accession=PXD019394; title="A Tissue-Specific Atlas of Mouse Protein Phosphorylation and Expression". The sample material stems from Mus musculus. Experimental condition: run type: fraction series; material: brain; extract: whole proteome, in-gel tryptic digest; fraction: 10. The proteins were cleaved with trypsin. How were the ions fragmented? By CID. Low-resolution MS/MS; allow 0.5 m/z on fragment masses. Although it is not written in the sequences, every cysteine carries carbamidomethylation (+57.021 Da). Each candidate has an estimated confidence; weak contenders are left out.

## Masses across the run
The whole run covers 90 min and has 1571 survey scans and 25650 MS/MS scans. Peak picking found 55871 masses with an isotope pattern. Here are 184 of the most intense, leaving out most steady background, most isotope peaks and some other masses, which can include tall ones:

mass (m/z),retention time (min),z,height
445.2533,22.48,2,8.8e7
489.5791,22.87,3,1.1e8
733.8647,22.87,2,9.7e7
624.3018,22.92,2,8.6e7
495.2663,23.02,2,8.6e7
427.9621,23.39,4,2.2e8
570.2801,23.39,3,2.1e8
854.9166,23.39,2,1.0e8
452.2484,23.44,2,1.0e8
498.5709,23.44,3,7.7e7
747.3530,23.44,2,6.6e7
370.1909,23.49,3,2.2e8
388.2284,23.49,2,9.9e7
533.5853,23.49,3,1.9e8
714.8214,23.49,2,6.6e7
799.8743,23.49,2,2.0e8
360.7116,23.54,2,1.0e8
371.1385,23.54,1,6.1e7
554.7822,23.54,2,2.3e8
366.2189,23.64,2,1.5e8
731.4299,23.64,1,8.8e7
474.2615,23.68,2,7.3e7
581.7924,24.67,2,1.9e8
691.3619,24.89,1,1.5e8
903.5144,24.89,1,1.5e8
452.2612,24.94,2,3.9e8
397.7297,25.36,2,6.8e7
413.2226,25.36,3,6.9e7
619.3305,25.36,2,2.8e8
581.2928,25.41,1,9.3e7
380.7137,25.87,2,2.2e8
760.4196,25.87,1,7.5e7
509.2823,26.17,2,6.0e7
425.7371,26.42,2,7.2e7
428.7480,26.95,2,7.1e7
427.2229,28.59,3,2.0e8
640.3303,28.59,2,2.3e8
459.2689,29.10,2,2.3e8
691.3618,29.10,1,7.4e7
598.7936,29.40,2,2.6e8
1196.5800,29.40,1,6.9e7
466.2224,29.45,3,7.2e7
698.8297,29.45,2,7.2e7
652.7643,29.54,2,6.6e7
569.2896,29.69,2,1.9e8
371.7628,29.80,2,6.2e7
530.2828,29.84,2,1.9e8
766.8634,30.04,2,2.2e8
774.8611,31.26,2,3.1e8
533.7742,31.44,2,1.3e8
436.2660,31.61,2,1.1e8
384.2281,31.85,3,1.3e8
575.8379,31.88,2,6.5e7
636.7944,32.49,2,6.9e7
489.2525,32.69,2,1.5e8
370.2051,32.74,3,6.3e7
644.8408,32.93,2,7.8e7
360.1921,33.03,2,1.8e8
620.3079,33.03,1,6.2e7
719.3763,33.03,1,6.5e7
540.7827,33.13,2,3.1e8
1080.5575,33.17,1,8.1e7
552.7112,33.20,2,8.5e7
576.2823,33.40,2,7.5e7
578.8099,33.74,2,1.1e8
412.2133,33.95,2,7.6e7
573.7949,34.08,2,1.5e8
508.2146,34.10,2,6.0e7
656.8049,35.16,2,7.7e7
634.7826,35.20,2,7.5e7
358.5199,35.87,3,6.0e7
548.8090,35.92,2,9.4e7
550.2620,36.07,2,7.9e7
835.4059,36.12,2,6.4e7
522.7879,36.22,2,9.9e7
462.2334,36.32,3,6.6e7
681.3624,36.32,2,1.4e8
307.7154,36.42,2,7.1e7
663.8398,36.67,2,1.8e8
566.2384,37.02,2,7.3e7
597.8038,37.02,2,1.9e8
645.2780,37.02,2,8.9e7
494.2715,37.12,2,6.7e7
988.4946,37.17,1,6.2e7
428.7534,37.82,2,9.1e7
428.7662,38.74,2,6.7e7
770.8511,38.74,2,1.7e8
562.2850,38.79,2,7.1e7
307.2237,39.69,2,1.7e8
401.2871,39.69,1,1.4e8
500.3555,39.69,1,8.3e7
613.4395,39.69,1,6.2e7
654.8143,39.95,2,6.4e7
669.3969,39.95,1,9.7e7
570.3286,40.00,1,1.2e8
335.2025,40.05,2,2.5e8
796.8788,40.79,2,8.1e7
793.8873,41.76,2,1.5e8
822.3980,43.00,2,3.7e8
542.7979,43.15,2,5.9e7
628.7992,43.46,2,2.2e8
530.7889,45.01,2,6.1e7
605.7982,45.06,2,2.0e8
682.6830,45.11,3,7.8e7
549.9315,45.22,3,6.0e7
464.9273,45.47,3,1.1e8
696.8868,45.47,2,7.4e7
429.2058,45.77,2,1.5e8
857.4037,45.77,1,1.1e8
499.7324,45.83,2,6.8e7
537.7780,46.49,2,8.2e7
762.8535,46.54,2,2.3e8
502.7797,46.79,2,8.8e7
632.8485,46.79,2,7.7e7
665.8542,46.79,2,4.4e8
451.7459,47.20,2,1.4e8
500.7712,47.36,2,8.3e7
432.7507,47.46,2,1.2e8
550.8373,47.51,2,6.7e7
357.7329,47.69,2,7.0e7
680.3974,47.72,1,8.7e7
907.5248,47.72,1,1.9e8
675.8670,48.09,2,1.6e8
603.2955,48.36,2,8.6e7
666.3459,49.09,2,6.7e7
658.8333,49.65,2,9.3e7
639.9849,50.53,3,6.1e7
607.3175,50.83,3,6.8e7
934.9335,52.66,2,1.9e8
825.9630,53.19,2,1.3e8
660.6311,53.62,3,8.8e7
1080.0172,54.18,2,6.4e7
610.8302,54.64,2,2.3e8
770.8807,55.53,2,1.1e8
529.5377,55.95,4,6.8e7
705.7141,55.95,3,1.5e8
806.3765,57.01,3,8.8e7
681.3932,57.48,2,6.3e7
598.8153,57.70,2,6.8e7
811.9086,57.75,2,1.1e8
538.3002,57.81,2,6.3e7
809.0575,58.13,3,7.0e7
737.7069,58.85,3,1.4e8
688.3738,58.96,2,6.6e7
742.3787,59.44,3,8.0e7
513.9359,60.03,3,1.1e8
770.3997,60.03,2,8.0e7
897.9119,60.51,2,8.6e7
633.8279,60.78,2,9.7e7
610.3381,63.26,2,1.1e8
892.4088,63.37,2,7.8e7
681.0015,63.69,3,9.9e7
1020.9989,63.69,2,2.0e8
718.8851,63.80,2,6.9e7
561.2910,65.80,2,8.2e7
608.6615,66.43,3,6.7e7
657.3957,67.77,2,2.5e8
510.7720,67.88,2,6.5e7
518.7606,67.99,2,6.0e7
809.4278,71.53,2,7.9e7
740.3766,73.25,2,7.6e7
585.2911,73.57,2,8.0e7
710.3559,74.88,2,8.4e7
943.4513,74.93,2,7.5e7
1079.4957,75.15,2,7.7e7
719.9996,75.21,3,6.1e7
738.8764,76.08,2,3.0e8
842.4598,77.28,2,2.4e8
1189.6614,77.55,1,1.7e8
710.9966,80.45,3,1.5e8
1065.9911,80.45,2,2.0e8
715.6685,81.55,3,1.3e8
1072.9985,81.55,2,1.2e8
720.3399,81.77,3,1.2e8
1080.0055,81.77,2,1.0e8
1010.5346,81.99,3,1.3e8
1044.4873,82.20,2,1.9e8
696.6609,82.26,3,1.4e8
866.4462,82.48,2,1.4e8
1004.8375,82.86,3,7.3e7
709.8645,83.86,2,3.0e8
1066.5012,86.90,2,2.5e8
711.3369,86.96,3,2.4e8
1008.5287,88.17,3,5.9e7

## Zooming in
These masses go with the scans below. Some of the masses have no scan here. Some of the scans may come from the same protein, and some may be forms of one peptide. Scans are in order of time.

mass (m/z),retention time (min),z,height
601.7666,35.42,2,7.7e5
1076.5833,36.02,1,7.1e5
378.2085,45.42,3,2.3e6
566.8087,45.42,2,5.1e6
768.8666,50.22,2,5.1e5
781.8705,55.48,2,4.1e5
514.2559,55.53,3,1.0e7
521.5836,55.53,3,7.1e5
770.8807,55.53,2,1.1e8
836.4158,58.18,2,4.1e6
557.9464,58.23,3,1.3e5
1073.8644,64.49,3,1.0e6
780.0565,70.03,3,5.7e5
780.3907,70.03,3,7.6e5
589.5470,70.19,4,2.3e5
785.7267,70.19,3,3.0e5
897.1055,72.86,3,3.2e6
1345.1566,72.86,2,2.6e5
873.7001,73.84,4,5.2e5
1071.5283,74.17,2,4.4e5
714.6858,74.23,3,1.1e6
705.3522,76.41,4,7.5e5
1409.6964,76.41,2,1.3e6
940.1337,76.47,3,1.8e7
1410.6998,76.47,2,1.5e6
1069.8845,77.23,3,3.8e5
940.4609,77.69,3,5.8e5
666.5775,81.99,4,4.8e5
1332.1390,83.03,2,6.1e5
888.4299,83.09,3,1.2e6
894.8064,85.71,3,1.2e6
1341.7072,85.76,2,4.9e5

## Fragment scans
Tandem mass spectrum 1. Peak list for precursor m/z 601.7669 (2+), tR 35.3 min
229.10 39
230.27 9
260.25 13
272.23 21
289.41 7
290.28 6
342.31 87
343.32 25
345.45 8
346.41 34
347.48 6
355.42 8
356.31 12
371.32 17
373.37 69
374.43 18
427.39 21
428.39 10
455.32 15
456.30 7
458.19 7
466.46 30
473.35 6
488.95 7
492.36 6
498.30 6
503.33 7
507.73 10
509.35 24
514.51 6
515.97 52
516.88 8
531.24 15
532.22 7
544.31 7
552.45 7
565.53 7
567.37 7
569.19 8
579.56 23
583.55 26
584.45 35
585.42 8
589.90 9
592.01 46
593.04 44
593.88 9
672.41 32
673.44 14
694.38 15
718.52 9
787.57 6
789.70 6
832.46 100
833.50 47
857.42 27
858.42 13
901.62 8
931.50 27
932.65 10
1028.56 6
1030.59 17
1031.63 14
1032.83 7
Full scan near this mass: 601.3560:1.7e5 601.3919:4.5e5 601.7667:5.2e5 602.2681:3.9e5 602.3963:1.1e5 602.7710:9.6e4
Possible peptides:
1. GDVVCYYGNR: 99%
Protein: Transport and Golgi organization 2 homolog (Tango2, P54797)
Ion assignments: 272.23 b3, 289.41 y2, 346.41 y3, 371.32 b4, 466.46 y7++, 492.36 y4-NH3, 503.33 a5, 509.35 y4, 515.97 y8++, 531.24 b5, 532.22 b5 isotope, 672.41 y5, 673.44 y5 isotope, 694.38 b6, 832.46 y6, 833.50 y6 isotope, 857.42 b7, 858.42 b7 isotope, 931.50 y7, 932.65 y7 isotope, 1028.56 b9, 1030.59 y8

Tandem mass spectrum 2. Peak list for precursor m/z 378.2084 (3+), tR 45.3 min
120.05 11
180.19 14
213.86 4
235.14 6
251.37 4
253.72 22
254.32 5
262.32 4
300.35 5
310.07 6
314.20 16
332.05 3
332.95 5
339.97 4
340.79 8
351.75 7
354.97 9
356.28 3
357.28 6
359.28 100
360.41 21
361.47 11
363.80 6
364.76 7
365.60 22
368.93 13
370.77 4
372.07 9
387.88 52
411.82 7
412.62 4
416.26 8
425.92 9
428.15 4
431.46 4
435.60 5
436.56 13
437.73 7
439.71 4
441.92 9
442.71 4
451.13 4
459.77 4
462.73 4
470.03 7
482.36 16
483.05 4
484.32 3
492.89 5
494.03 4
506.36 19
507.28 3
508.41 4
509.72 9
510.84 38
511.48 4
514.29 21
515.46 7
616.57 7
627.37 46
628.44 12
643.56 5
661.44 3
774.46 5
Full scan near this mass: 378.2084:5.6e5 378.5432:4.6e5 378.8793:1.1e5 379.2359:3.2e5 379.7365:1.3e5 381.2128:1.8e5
Possible peptides:
1. DRIEIFPSR: 90%
Protein: V-type proton ATPase subunit D (Atp6v1d, P57746)
Ion assignments: 120.05 imm F, 180.19 y3++, 253.72 y4++, 262.32 y2, 314.20 b5++, 357.28 a3, 359.28 y3, 360.41 y3 isotope, 387.88 b6++, 431.46 y7++, 436.56 b7++, 506.36 y4, 507.28 y4 isotope, 509.72 y8++, 514.29 b4, 515.46 b4 isotope, 627.37 b5, 628.44 b5 isotope, 774.46 b6

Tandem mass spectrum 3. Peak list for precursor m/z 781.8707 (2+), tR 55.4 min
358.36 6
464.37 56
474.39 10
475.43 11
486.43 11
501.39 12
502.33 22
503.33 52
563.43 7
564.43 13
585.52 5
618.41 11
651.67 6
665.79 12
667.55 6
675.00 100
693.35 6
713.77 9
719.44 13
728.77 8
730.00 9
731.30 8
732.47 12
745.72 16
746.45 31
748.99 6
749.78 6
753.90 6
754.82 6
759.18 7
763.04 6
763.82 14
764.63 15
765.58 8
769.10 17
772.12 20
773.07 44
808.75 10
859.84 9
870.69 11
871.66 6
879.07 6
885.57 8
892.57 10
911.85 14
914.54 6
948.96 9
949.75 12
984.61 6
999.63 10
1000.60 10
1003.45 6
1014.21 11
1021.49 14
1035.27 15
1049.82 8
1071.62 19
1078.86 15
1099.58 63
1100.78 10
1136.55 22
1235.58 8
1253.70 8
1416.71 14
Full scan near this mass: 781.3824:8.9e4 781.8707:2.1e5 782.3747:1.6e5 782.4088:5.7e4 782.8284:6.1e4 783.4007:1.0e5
Possible peptides:
1. VDLVDESGYVPGYK with a sodium ion in place of a proton (+21.982 Da); the site is not settled: 90%
Protein: Tubulin polymerization-promoting protein (Tppp, Q7TQD2)
Ion assignments: 464.37 y4, 563.43 y5, 564.43 b5, 618.41 y11++, 675.00 y12++, 693.35 b6, 732.47 y13++, 773.07 precursor-H2O++, 999.63 y9, 1000.60 b9, 1099.58 b10, 1100.78 b10 isotope, 1136.55 y10, 1235.58 y11, 1253.70 b12, 1416.71 b13

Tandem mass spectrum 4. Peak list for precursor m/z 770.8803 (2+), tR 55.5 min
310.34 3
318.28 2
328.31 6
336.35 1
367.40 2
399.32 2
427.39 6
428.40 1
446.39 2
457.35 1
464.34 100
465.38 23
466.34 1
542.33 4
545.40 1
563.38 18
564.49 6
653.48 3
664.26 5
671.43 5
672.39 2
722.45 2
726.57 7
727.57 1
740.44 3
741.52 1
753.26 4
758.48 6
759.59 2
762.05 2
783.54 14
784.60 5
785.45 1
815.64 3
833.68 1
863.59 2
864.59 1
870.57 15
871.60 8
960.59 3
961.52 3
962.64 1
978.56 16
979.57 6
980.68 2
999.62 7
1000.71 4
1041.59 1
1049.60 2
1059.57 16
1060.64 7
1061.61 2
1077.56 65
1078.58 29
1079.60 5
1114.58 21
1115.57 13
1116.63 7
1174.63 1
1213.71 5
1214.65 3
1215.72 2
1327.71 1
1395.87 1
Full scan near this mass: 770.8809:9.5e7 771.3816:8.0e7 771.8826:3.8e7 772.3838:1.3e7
Against scan 3, the neutral mass is about 21.98 Da lighter. Shared peaks include scan 3's y4, y5 and y9. Moved by the same mass: that scan's b5 to 542.33, b6 to 671.43, b9 to 978.56, b10 to 1077.56, y10 to 1114.58.
Possible peptides:
1. VDLVDESGYVPGYK: 99%
Protein: Tubulin polymerization-promoting protein (Tppp, Q7TQD2)
Ion assignments: 328.31 b3, 427.39 b4, 428.40 b4 isotope, 446.39 y4-H2O, 464.34 y4, 465.38 y4 isotope, 542.33 b5, 563.38 y5, 564.49 y5 isotope, 653.48 b6-H2O, 671.43 b6, 672.39 b6 isotope, 726.57 y6, 727.57 y6 isotope, 740.44 b7-H2O, 741.52 b7-H2O isotope, 758.48 b7, 759.59 b7 isotope, 783.54 y7, 784.60 y7 isotope, 870.57 y8, 871.60 y8 isotope, 960.59 b9-H2O, 978.56 b9, 979.57 b9 isotope, 999.62 y9, 1000.71 y9 isotope, 1049.60 a10, 1059.57 b10-H2O, 1077.56 b10, 1078.58 b10 isotope, 1114.58 y10, 1115.57 y10 isotope, 1174.63 b11

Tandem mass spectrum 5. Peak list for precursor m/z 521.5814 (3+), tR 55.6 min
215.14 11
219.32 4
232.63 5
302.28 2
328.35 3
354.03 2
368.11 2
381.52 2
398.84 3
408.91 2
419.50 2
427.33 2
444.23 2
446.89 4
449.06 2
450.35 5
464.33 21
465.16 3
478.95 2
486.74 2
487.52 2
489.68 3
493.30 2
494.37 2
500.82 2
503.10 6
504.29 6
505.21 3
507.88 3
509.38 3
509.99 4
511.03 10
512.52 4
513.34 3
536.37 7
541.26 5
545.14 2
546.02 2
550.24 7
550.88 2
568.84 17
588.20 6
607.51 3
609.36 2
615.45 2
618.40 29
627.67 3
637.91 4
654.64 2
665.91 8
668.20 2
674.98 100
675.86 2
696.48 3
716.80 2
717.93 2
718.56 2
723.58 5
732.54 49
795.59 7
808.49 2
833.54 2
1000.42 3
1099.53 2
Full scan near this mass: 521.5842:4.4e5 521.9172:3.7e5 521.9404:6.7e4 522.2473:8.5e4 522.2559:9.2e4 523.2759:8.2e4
Same neutral mass as scan 3, at another charge and at about the same time. A modification may sit on another residue here, which would move the fragments between the two sites. The peaks in common include that scan's b9, b10, y4, y12++ and y13++.
Possible peptides:
1. VDLVDESGYVPGYK with a sodium ion in place of a proton (+21.982 Da); the site is not settled: 90%
Protein: Tubulin polymerization-promoting protein (Tppp, Q7TQD2)
Ion assignments: 215.14 b2, 328.35 b3, 464.33 y4, 465.16 y4 isotope, 500.82 b9++, 511.03 y9++, 568.84 y10++, 618.40 y11++ or b12-H2O++, 665.91 y12-H2O++, 674.98 y12++, 732.54 y13++, 1000.42 b9, 1099.53 b10

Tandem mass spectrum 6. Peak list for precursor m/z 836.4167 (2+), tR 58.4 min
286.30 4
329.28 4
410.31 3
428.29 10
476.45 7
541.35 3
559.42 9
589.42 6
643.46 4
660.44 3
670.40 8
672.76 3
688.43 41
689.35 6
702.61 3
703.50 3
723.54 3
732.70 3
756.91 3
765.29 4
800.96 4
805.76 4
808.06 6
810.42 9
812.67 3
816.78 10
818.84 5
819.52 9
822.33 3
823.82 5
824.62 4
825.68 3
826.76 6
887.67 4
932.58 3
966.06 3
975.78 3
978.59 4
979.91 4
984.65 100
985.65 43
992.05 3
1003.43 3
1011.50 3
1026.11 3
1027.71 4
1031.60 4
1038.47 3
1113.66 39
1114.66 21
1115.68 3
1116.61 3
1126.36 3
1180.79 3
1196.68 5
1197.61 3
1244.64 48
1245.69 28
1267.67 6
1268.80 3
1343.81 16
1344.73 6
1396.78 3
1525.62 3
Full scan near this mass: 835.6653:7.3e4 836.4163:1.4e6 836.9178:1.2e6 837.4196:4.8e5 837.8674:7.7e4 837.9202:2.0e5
Possible peptides:
1. AAGEVMEPANLLAEEK: 99%
Protein: V-type proton ATPase subunit D (Atp6v1d, P57746)
Ion assignments: 329.28 b4, 410.31 b5-H2O, 428.29 b5, 476.45 y4, 541.35 b6-H2O, 559.42 b6, 589.42 y5, 660.44 a7, 670.40 b7-H2O, 688.43 b7, 689.35 b7 isotope, 702.61 y6, 800.96 y15++, 887.67 y8, 984.65 y9, 985.65 y9 isotope, 1113.66 y10, 1114.66 y10 isotope, 1196.68 b12, 1197.61 b12 isotope, 1244.64 y11, 1245.69 y11 isotope, 1267.67 b13, 1268.80 b13 isotope, 1343.81 y12, 1344.73 y12 isotope, 1396.78 b14

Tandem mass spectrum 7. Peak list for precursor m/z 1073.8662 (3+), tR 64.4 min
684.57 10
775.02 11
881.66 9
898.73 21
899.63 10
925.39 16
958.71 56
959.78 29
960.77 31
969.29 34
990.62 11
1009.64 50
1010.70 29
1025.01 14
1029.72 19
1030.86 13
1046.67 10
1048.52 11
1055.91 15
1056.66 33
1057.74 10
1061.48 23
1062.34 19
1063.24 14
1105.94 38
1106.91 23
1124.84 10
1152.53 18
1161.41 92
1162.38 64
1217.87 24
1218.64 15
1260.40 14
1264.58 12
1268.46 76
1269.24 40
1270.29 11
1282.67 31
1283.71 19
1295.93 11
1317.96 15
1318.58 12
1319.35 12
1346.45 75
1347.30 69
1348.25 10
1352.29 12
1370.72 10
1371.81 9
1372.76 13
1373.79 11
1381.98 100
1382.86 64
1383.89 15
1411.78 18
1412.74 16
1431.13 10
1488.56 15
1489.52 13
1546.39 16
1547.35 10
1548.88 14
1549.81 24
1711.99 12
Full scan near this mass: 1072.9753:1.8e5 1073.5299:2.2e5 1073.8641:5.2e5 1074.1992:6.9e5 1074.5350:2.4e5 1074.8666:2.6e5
Possible peptides: not identified

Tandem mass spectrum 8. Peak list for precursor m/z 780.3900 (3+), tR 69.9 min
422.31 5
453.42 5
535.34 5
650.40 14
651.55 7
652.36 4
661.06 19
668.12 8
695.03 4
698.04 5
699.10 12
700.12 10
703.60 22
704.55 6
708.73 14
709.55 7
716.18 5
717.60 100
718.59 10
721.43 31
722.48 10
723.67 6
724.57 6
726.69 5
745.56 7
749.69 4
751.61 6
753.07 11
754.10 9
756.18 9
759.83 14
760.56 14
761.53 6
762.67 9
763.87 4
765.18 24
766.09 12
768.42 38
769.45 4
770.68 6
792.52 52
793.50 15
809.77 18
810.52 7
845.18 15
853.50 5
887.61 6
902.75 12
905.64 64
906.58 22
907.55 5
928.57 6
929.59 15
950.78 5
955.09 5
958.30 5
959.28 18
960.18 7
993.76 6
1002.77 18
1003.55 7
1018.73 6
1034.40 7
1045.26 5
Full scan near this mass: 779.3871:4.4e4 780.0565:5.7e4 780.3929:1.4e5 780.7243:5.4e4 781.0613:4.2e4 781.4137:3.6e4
Possible peptides:
1. VSTEGHLYN(deam)GFNIIAADLSTSK with an M+1 precursor: 55%
2. VSTEGHLYN(deam)GFN(deam)IIAADLSTSK: 25%
3. VSTEGHLYNGFN(deam)IIAADLSTSK with an M+1 precursor: 5%
4. none of these: 15%
Protein: Transport and Golgi organization 2 homolog (Tango2, P54797)
Ion assignments, taking the likeliest candidate: 422.31 y4, 535.34 y5, 650.40 y6, 651.55 y6 isotope, 661.06 b12++, 717.60 b13++, 721.43 y7, 722.48 y7 isotope, 724.57 b7, 765.18 b14-H2O++, 792.52 y8, 793.50 y8 isotope, 809.77 b15++, 845.18 b16++, 902.75 b17++, 905.64 y9, 906.58 y9 isotope, 959.28 b18++, 1002.77 b19++, 1018.73 y10

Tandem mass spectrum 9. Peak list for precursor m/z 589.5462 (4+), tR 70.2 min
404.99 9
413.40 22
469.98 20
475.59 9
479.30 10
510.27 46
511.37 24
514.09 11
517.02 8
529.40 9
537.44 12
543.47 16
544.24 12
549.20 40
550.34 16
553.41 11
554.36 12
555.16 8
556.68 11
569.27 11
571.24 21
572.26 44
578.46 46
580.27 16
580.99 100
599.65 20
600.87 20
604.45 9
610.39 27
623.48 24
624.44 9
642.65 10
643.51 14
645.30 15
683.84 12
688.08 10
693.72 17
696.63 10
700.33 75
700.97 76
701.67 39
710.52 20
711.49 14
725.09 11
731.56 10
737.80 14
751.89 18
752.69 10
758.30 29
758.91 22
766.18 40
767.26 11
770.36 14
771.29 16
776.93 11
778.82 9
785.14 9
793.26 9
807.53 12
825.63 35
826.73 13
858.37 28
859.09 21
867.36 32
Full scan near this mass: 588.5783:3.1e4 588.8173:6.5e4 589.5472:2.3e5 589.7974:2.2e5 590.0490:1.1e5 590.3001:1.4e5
Possible peptides:
1. GRGELVSHFLTSDMDSLSYLK: 99%
Protein: Transport and Golgi organization 2 homolog (Tango2, P54797)
Ion assignments: 510.27 y4, 549.20 b10++, 578.46 b16+++, 599.65 b11++, 623.48 y5, 624.44 y5 isotope, 700.33 b13++, 710.52 y6, 766.18 b14++, 825.63 y7, 826.73 y7 isotope, 867.36 b16++

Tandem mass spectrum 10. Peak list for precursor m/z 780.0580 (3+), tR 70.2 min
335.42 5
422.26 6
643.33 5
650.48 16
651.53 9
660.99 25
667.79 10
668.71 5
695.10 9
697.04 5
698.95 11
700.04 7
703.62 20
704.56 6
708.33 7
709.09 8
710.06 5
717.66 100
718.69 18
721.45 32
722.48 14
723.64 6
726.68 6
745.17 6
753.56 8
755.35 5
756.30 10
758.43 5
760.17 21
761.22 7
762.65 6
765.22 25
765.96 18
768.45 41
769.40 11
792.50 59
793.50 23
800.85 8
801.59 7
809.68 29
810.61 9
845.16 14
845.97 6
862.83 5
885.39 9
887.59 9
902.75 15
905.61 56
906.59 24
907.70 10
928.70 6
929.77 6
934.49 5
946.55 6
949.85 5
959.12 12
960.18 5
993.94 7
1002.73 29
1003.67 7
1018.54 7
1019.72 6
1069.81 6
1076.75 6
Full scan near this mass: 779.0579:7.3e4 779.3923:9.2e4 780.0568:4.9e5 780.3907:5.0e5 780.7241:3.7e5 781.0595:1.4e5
Possible peptides:
1. VSTEGHLYN(deam)GFNIIAADLSTSK: 85%
2. none of these: 15%
Protein: Transport and Golgi organization 2 homolog (Tango2, P54797)
Ion assignments: 335.42 y3, 422.26 y4, 650.48 y6, 660.99 b12++, 717.66 b13++, 721.45 y7, 722.48 y7 isotope, 726.68 y14++, 765.22 b14-H2O++, 792.50 y8, 793.50 y8 isotope, 809.68 b15++, 845.16 b16++, 887.59 b8 or y9-H2O, 902.75 b17++, 905.61 y9, 906.59 y9 isotope, 959.12 b18++, 1002.73 b19++, 1076.75 y20++

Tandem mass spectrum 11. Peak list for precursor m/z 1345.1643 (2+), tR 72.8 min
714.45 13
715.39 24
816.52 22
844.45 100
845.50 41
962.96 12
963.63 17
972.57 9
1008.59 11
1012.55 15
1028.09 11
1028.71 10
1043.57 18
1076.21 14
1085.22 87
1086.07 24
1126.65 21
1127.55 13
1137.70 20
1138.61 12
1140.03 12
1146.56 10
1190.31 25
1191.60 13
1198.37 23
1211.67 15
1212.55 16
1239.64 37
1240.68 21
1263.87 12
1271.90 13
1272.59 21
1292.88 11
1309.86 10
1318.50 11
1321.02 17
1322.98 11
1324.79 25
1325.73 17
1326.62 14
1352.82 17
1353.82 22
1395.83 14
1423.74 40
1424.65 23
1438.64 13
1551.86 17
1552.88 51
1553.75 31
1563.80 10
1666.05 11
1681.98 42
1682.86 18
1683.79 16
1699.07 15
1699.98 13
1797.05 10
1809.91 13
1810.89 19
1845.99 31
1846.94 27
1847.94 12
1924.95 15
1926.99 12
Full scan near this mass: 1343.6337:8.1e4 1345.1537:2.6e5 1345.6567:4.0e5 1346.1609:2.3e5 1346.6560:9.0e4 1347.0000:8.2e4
Possible peptides:
1. RAAGEVMEPANLLAEEKDEDLLFE: 90%
Protein: V-type proton ATPase subunit D (Atp6v1d, P57746)
Ion assignments: 715.39 b7, 816.52 a8, 844.45 b8, 845.50 b8 isotope, 1008.59 y8, 1012.55 b10, 1085.22 b20++, 1126.65 b11, 1127.55 b11 isotope, 1137.70 y9, 1138.61 y9 isotope, 1211.67 a12, 1239.64 b12, 1240.68 b12 isotope, 1324.79 a13, 1352.82 b13, 1395.83 a14, 1423.74 b14, 1424.65 b14 isotope, 1552.88 b15, 1553.75 b15 isotope, 1563.80 y13, 1681.98 b16, 1682.86 b16 isotope, 1809.91 b17, 1845.99 y16, 1846.94 y16 isotope, 1924.95 b18

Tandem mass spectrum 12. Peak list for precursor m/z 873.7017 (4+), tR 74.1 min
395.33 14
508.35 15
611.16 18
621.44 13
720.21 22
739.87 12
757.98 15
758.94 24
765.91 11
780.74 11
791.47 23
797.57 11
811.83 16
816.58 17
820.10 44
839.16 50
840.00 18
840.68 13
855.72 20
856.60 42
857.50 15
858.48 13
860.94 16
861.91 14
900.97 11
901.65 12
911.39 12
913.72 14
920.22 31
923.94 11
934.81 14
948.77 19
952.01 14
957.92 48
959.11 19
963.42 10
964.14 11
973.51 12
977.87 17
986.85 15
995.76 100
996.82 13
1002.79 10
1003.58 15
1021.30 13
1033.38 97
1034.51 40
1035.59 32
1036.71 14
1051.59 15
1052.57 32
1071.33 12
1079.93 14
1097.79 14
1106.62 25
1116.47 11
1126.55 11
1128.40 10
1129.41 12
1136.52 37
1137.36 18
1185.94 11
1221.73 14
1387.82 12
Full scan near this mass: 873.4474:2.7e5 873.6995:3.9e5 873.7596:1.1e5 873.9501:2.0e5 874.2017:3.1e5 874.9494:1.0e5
Possible peptides:
1. ERVEDVPIPVHYPPESQQGLWGGEGLILGYR with an M+1 precursor: 55%
2. ERVEDVPIPVHYPPESQQ(deam)GLWGGEGLILGYR: 25%
3. ERVEDVPIPVHYPPESQ(deam)QGLWGGEGLILGYR: 5%
4. none of these: 15%
Protein: Large ribosomal subunit protein bL28m (Mrpl28, Q9D1B9)
Ion assignments, taking the likeliest candidate: 395.33 y3, 508.35 y4, 621.44 y5, 791.47 y7, 839.16 b22+++, 900.97 b24+++, 920.22 y8 or b25+++, 957.92 b26+++, 986.85 b17++, 1079.93 b19++, 1106.62 a10 or b30+++, 1136.52 b20++

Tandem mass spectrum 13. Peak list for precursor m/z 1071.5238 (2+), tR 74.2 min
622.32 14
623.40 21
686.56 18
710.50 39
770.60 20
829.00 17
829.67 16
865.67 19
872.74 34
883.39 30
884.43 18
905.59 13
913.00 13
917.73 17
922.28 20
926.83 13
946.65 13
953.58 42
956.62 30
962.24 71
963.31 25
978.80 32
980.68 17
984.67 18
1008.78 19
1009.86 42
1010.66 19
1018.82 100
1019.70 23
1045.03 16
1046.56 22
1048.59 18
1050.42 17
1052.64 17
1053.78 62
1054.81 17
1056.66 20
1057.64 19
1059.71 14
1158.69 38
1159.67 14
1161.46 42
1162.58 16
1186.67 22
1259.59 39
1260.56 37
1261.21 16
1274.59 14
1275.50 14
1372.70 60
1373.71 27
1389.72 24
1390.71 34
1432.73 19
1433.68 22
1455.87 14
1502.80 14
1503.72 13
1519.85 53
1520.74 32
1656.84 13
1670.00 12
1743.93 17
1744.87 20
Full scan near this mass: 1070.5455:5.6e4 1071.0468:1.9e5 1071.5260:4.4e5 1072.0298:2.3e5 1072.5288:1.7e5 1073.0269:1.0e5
Possible peptides:
1. GELVSHFLTSDMDSLSYLK: 99%
Protein: Transport and Golgi organization 2 homolog (Tango2, P54797)
Ion assignments: 623.40 b6 or y5, 710.50 y6, 770.60 b7, 829.00 y14++, 865.67 b8-H2O, 872.74 y15++, 883.39 b8, 884.43 b8 isotope, 922.28 y16++, 956.62 y8, 978.80 y17++, 984.67 b9, 1158.69 y10, 1159.67 y10 isotope, 1186.67 b11, 1259.59 y11, 1260.56 y11 isotope, 1372.70 y12, 1373.71 y12 isotope, 1432.73 b13, 1519.85 y13, 1520.74 y13 isotope, 1656.84 y14, 1743.93 y15, 1744.87 y15 isotope

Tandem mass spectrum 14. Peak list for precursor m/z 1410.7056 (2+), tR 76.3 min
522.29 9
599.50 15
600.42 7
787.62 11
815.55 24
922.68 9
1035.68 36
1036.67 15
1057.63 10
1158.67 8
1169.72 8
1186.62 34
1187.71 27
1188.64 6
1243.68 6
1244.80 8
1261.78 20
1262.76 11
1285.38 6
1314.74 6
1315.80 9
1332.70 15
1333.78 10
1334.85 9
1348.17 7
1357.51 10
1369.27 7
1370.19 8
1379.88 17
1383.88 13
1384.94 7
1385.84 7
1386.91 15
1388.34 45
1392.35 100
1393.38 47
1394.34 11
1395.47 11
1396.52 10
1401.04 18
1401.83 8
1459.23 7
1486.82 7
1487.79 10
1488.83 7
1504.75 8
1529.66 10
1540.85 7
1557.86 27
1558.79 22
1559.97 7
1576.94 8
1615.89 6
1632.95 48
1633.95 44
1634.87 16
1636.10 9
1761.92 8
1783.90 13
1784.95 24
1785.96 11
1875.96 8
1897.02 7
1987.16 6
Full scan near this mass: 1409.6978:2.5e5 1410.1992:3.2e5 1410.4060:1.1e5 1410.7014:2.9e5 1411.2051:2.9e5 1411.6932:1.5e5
Possible peptides:
1. RLSLESEGANEGATAAPELSALEEAFR with an M+2 precursor: 90%
Protein: Tubulin polymerization-promoting protein (Tppp, Q7TQD2)
Ion assignments: 522.29 y4, 599.50 b5, 600.42 b5 isotope, 787.62 a7, 815.55 b7, 922.68 y8, 1035.68 y9, 1036.67 y9 isotope, 1057.63 b10, 1158.67 a11, 1169.72 b11-NH3, 1186.62 b11, 1187.71 b11 isotope, 1243.68 b12, 1244.80 y11-NH3, 1261.78 y11, 1262.76 y11 isotope, 1315.80 y12-NH3, 1332.70 y12, 1333.78 y12 isotope, 1401.04 precursor-H2O++, 1487.79 y14-NH3, 1488.83 y14-NH3 isotope, 1504.75 y14, 1540.85 b16-NH3, 1557.86 b16, 1558.79 b16 isotope, 1615.89 y16-NH3, 1632.95 y16, 1633.95 y16 isotope, 1761.92 y17, 1783.90 b18, 1875.96 y18, 1897.02 b19, 1987.16 y20-NH3

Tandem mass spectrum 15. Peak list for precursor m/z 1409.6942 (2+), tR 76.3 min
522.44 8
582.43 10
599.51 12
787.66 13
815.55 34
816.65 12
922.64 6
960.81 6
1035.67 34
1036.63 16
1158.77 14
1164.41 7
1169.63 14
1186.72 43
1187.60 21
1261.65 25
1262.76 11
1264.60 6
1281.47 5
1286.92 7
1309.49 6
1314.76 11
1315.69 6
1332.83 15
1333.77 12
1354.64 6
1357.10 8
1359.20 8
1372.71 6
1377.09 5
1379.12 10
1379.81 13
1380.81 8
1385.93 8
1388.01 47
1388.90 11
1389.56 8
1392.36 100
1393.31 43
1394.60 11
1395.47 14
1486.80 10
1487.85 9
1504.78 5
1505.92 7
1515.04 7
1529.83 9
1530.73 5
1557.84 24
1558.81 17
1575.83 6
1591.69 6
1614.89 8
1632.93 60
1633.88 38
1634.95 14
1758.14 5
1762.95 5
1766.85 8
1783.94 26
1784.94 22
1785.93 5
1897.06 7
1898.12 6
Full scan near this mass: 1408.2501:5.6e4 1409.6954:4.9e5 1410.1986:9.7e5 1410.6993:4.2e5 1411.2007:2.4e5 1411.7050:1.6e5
Possible peptides:
1. RLSLESEGANEGATAAPELSALEEAFR: 90%
Protein: Tubulin polymerization-promoting protein (Tppp, Q7TQD2)
Ion assignments: 522.44 y4, 582.43 b5-NH3, 599.51 b5, 787.66 a7, 815.55 b7, 816.65 b7 isotope, 922.64 y8, 1035.67 y9, 1036.63 y9 isotope, 1158.77 a11, 1169.63 b11-NH3, 1186.72 b11, 1187.60 b11 isotope, 1261.65 y11, 1262.76 y11 isotope, 1314.76 b13, 1332.83 y12, 1333.77 y12 isotope, 1385.93 y13-H2O, 1486.80 b15, 1504.78 y14, 1529.83 a16, 1557.84 b16, 1558.81 b16 isotope, 1575.83 y15, 1614.89 y16-H2O, 1632.93 y16, 1633.88 y16 isotope, 1766.85 b18-NH3, 1783.94 b18, 1784.94 b18 isotope, 1897.06 b19, 1898.12 b19 isotope

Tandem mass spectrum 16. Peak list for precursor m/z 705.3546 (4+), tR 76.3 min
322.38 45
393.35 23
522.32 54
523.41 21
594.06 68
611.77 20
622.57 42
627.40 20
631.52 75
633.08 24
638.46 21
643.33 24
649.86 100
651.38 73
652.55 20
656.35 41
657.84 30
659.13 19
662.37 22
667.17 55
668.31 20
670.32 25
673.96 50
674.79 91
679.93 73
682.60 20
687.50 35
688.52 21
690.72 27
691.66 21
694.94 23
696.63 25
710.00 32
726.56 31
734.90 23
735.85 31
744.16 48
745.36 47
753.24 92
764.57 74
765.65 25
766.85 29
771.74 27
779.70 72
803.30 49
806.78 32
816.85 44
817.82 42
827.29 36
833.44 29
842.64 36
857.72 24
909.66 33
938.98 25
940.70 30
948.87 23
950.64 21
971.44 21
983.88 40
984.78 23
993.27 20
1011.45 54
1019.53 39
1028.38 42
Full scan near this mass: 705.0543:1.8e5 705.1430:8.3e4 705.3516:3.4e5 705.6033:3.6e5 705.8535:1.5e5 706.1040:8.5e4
Possible peptides:
1. RLSLESEGANEGATAAPELSALEEAFR: 90%
Protein: Tubulin polymerization-promoting protein (Tppp, Q7TQD2)
Ion assignments: 322.38 y2, 393.35 y3, 522.32 y4, 523.41 y4 isotope, 594.06 b11++, 622.57 b12++, 651.38 y5, 652.55 y5 isotope, 657.84 b13++, 744.16 b15++, 753.24 y14++, 764.57 y6, 765.65 y6 isotope, 779.70 b16++, 816.85 y16++, 1028.38 b21++

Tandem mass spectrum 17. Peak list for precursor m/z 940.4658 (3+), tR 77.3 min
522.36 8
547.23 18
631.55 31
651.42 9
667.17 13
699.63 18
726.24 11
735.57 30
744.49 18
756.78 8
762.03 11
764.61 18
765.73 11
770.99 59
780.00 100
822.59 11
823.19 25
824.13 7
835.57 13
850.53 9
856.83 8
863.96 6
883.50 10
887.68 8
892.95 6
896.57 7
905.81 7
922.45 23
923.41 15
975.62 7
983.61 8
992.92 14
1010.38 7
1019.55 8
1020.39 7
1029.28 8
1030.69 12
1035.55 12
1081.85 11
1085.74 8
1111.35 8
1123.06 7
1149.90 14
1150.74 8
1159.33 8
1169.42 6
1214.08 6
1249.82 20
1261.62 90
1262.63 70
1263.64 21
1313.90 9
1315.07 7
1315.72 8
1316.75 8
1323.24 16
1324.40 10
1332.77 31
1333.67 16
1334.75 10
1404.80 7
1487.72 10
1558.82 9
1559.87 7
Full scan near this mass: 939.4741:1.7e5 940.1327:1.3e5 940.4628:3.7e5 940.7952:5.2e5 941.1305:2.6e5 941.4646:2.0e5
Against scan 16, the neutral mass is about 0.99 Da heavier. Recurring here: scan 16's b15++, b16++, y4, y5 and y6.
Possible peptides:
1. RLSLESEGAN(deam)EGATAAPELSALEEAFR: 75%
2. none of these: 25%
Protein: Tubulin polymerization-promoting protein (Tppp, Q7TQD2), if the peptide is right
Ion assignments: 522.36 y4, 631.55 y11++, 651.42 y5, 667.17 y12++, 735.57 b15-H2O++, 744.49 b15++, 764.61 y6, 765.73 y6 isotope, 770.99 b16-H2O++, 780.00 b16++, 835.57 y7, 892.95 b18++, 922.45 y8, 923.41 y8 isotope, 992.92 b20++, 1019.55 b21-H2O++, 1035.55 y9, 1111.35 y22++, 1149.90 b23++, 1214.08 b24++, 1249.82 b25++, 1261.62 y11, 1262.63 y11 isotope, 1315.72 b13 or y12-NH3, 1323.24 b26++ or y26-H2O++, 1332.77 y12, 1333.67 y12 isotope, 1487.72 b15, 1558.82 b16, 1559.87 b16 isotope

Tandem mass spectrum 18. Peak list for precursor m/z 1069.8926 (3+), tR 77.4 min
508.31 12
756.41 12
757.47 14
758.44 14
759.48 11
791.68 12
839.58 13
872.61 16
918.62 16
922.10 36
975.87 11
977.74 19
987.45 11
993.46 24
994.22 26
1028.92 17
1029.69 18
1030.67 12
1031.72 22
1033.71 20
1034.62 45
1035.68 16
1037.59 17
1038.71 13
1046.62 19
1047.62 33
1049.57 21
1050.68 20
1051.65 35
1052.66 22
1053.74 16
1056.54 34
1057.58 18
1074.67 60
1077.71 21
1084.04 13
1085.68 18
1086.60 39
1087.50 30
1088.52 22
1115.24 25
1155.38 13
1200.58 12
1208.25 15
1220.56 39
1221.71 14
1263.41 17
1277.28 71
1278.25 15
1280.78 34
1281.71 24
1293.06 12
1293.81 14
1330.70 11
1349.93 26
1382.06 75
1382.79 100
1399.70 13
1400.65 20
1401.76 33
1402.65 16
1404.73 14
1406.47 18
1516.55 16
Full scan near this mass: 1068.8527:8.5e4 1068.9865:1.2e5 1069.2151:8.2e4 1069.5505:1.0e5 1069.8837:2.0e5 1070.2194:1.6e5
Possible peptides:
1. VEDVPIPVHYPPESQQGLWGGEGLILGYR with an M+2 precursor: 90%
Protein: Large ribosomal subunit protein bL28m (Mrpl28, Q9D1B9)
Ion assignments: 508.31 y4, 791.68 y7, 922.10 y25+++, 977.74 y9, 993.46 b18++ or y27+++, 1028.92 y19++, 1034.62 y10, 1035.68 y10 isotope, 1077.71 b19-H2O++, 1086.60 b19++, 1115.24 b20++, 1208.25 b22++, 1220.56 y11, 1221.71 y11 isotope, 1277.28 y23++, 1293.06 b24++, 1349.93 b25++, 1382.06 y25++, 1406.47 b26++, 1516.55 b28++

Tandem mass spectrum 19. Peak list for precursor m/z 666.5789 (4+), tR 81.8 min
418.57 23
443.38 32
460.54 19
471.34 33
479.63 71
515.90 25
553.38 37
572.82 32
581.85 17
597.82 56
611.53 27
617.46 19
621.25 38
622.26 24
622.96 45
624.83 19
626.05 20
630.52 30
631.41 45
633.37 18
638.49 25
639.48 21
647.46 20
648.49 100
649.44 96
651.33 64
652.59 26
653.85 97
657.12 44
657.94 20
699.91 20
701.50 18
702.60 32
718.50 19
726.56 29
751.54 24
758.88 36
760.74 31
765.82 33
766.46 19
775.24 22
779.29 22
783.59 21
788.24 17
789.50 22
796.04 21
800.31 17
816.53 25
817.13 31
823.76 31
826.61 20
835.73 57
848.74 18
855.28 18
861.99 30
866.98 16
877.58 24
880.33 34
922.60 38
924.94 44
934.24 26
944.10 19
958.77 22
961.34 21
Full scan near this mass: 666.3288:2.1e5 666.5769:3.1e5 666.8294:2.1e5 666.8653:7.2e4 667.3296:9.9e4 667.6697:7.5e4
Possible peptides:
1. LSLESEGANEGATAAPELSALEEAFR with an M+1 precursor: 85%
2. none of these: 15%
Protein: Tubulin polymerization-promoting protein (Tppp, Q7TQD2)
Ion assignments: 443.38 b4, 630.52 b13++, 633.37 y5-H2O, 651.33 y5, 701.50 b15++, 702.60 y13++, 817.13 y16++, 835.73 y7, 922.60 y8

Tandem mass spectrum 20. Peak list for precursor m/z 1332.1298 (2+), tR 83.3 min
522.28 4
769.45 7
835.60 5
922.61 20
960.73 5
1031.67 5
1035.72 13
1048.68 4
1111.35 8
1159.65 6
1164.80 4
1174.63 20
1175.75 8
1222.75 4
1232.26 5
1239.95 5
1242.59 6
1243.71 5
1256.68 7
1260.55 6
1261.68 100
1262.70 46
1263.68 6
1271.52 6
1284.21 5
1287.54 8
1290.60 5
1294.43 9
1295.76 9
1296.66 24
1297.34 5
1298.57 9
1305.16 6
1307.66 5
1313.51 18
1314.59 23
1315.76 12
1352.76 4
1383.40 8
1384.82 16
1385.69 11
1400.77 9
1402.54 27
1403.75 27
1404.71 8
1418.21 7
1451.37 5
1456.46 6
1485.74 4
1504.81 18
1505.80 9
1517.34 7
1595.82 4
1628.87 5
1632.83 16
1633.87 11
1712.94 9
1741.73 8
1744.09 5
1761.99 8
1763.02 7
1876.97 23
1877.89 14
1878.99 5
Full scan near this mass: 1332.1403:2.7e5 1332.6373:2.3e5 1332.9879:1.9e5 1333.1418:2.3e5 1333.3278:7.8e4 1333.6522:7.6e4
Relative to scan 15, this peptide measures about 155.13 Da lighter. Shared peaks include that scan's y4, y8, y9, y11, y14 and y16. Shifted by that mass: scan 15's b13 to 1159.65 (b12 here), b16 to 1402.54 (b15 here), b18 to 1628.87 (b17 here), b19 to 1741.73 (b18 here).
Possible peptides:
1. LSLESEGAN(deam)EGATAAPELSALEEAFR: 95%
Protein: Tubulin polymerization-promoting protein (Tppp, Q7TQD2)
Ion assignments: 522.28 y4, 769.45 b8-H2O, 835.60 y7, 922.61 y8, 1035.72 y9, 1111.35 y22++, 1159.65 b12, 1164.80 y10, 1232.26 y24++, 1242.59 b13-H2O, 1260.55 b13, 1261.68 y11, 1262.70 y11 isotope, 1313.51 b14-H2O, 1314.59 b14-NH3, 1315.76 b14-NH3 isotope, 1402.54 b15, 1403.75 y13, 1404.71 y13 isotope, 1504.81 y14, 1505.80 y14 isotope, 1628.87 b17, 1632.83 y16, 1633.87 y16 isotope, 1741.73 b18, 1761.99 y17, 1763.02 y17 isotope, 1876.97 y18, 1877.89 y18 isotope

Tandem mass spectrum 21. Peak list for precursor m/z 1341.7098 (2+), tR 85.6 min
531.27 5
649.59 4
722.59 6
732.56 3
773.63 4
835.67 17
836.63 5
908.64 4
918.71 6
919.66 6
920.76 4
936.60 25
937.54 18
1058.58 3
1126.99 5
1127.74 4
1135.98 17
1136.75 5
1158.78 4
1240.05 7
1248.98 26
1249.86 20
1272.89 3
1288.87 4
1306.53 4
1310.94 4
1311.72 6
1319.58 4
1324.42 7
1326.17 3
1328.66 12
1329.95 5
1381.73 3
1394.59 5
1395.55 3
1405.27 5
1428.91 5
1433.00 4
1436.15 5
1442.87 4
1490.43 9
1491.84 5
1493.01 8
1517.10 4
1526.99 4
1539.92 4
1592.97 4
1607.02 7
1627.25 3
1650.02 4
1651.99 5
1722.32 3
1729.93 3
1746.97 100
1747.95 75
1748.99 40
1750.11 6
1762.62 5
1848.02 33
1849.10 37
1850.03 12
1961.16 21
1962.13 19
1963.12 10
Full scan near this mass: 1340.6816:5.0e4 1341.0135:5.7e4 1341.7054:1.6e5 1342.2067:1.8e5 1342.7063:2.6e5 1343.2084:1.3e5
Possible peptides:
1. GEPEPIVLTPGTYGLSNALLETPWK: 99%
Protein: Transport and Golgi organization 2 homolog (Tango2, P54797)
Ion assignments: 531.27 y4, 722.59 b7, 773.63 y6, 835.67 b8, 836.63 b8 isotope, 908.64 a9, 918.71 b9-H2O, 936.60 b9, 937.54 b9 isotope, 1135.98 y21++, 1158.78 y10, 1248.98 y23++, 1310.94 y12-H2O, 1311.72 y12-NH3, 1328.66 y12, 1491.84 y13, 1592.97 y14, 1650.02 y15, 1729.93 y16-NH3, 1746.97 y16, 1747.95 y16 isotope, 1848.02 y17, 1849.10 y17 isotope, 1961.16 y18, 1962.13 y18 isotope

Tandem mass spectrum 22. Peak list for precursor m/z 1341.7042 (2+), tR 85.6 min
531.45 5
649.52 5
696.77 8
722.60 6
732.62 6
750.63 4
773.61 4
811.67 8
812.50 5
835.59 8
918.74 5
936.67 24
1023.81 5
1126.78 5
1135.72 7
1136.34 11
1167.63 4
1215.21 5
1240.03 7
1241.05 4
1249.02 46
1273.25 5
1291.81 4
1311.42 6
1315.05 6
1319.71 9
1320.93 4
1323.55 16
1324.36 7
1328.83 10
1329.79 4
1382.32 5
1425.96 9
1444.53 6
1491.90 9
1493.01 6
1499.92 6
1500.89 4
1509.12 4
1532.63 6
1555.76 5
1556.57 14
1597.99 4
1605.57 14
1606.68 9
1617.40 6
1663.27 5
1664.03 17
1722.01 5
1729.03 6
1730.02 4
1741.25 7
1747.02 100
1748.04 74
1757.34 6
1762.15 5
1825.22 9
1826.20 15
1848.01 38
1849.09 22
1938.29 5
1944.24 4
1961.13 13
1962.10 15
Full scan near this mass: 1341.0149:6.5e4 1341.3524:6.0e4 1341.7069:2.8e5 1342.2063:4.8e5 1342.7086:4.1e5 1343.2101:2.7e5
The same precursor as scan 21 and at about the same time. Recurring here: scan 21's y6, y12, y13, y16, y17, y18, y21++ and y23++.
Possible peptides:
1. GEPEPIVLTPGTYGLSNALLETPWK: 90%
Protein: Transport and Golgi organization 2 homolog (Tango2, P54797)
Ion assignments: 531.45 y4, 722.60 b7, 773.61 y6, 835.59 b8, 918.74 b9-H2O, 936.67 b9, 1135.72 y21++, 1249.02 y23++, 1328.83 y12, 1329.79 y12 isotope, 1491.90 y13, 1493.01 y13 isotope, 1729.03 y16-H2O, 1747.02 y16, 1748.04 y16 isotope, 1848.01 y17, 1849.09 y17 isotope, 1961.13 y18, 1962.10 y18 isotope

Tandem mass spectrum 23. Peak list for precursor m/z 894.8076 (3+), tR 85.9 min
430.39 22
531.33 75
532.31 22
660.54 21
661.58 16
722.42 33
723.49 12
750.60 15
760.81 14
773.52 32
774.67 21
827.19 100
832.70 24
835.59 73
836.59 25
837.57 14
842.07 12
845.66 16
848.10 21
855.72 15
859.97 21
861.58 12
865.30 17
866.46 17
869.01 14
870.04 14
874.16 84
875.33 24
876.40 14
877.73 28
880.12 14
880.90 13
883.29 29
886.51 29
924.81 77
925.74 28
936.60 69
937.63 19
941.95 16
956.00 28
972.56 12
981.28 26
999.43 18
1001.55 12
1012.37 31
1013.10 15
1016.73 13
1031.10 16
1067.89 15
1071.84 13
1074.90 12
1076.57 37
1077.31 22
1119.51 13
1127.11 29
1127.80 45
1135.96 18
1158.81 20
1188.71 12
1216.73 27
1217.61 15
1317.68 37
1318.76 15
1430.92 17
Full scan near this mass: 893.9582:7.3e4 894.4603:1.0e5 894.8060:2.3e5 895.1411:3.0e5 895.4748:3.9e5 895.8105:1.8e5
Same neutral mass as scan 21, at another charge and at about the same time. The peaks in common include scan 21's b7, b8, b9, y4, y6, y10 and y21++.
Possible peptides:
1. GEPEPIVLTPGTYGLSNALLETPWK: 90%
Protein: Transport and Golgi organization 2 homolog (Tango2, P54797)
Ion assignments: 430.39 y3, 531.33 y4, 532.31 y4 isotope, 660.54 y5, 722.42 b7, 723.49 b7 isotope, 773.52 y6, 774.67 y6 isotope, 835.59 b8, 836.59 b8 isotope, 874.16 y16++, 886.51 y7, 924.81 y17++, 936.60 b9, 937.63 b9 isotope, 981.28 y18++, 1012.37 b20++, 1067.89 b21-H2O++, 1076.57 b21++, 1135.96 y21++, 1158.81 y10

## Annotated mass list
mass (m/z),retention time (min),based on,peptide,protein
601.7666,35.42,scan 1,GDVVCYYGNR,Tango2
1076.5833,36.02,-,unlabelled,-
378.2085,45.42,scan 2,DRIEIFPSR,Atp6v1d
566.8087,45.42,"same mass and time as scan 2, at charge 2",DRIEIFPSR,Atp6v1d
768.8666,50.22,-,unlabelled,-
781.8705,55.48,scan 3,VDLVDESGYVPGYK with a sodium ion in place of a proton (+21.982 Da) (unlocalised),Tppp
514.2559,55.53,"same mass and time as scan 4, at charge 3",VDLVDESGYVPGYK,Tppp
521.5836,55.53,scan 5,"VDLVDESGYVPGYK plus a sodium ion in place of a proton (+21.982 Da), site not determined",Tppp
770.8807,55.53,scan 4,VDLVDESGYVPGYK,Tppp
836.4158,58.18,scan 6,AAGEVMEPANLLAEEK,Atp6v1d
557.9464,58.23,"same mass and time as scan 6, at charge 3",AAGEVMEPANLLAEEK,Atp6v1d
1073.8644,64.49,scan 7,unlabelled,-
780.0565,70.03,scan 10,VSTEGHLYN(deam)GFNIIAADLSTSK,Tango2
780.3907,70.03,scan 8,VSTEGHLYN(deam)GFNIIAADLSTSK with an M+1 precursor (uncertain),Tango2
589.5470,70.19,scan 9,GRGELVSHFLTSDMDSLSYLK,Tango2
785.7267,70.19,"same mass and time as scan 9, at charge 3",GRGELVSHFLTSDMDSLSYLK,Tango2
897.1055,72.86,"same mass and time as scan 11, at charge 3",RAAGEVMEPANLLAEEKDEDLLFE,Atp6v1d
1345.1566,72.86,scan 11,RAAGEVMEPANLLAEEKDEDLLFE,Atp6v1d
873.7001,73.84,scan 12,ERVEDVPIPVHYPPESQQGLWGGEGLILGYR with an M+1 precursor (modification uncertain),Mrpl28
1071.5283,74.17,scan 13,GELVSHFLTSDMDSLSYLK,Tango2
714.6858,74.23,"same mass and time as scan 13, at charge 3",GELVSHFLTSDMDSLSYLK,Tango2
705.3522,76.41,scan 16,RLSLESEGANEGATAAPELSALEEAFR,Tppp
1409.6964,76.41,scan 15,RLSLESEGANEGATAAPELSALEEAFR,Tppp
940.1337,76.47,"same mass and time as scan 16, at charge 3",RLSLESEGANEGATAAPELSALEEAFR,Tppp
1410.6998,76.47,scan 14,RLSLESEGANEGATAAPELSALEEAFR with an M+2 precursor,Tppp
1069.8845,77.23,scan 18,VEDVPIPVHYPPESQQGLWGGEGLILGYR with an M+2 precursor,Mrpl28
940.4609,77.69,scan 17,RLSLESEGAN(deam)EGATAAPELSALEEAFR (uncertain),"Tppp, if the peptide is right"
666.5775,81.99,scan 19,LSLESEGANEGATAAPELSALEEAFR with an M+1 precursor,Tppp
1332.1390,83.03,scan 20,LSLESEGAN(deam)EGATAAPELSALEEAFR,Tppp
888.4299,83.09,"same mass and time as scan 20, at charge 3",LSLESEGAN(deam)EGATAAPELSALEEAFR,Tppp
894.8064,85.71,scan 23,GEPEPIVLTPGTYGLSNALLETPWK,Tango2
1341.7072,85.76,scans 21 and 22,GEPEPIVLTPGTYGLSNALLETPWK,Tango2

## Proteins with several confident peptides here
- Scans 1, 8, 9, 10, 13, 21, 22 and 23: 5 peptides of Transport and Golgi organization 2 homolog (Tango2, P54797). These scans cover residues 87-107 and 109-165 of its 276 residues.
- Scans 2, 6 and 11: 3 peptides of V-type proton ATPase subunit D (Atp6v1d, P57746). These scans cover residues 5-13 and 224-247 of its 247 residues.
- Scans 3, 4, 5, 14, 15, 16, 19 and 20: 3 peptides of Tubulin polymerization-promoting protein (Tppp, Q7TQD2). These scans cover residues 29-55 and 192-205 of its 218 residues. Scan 17 may belong here too.
- Scans 12 and 18: 2 peptides of Large ribosomal subunit protein bL28m (Mrpl28, Q9D1B9). These scans cover residues 60-90 of its 257 residues.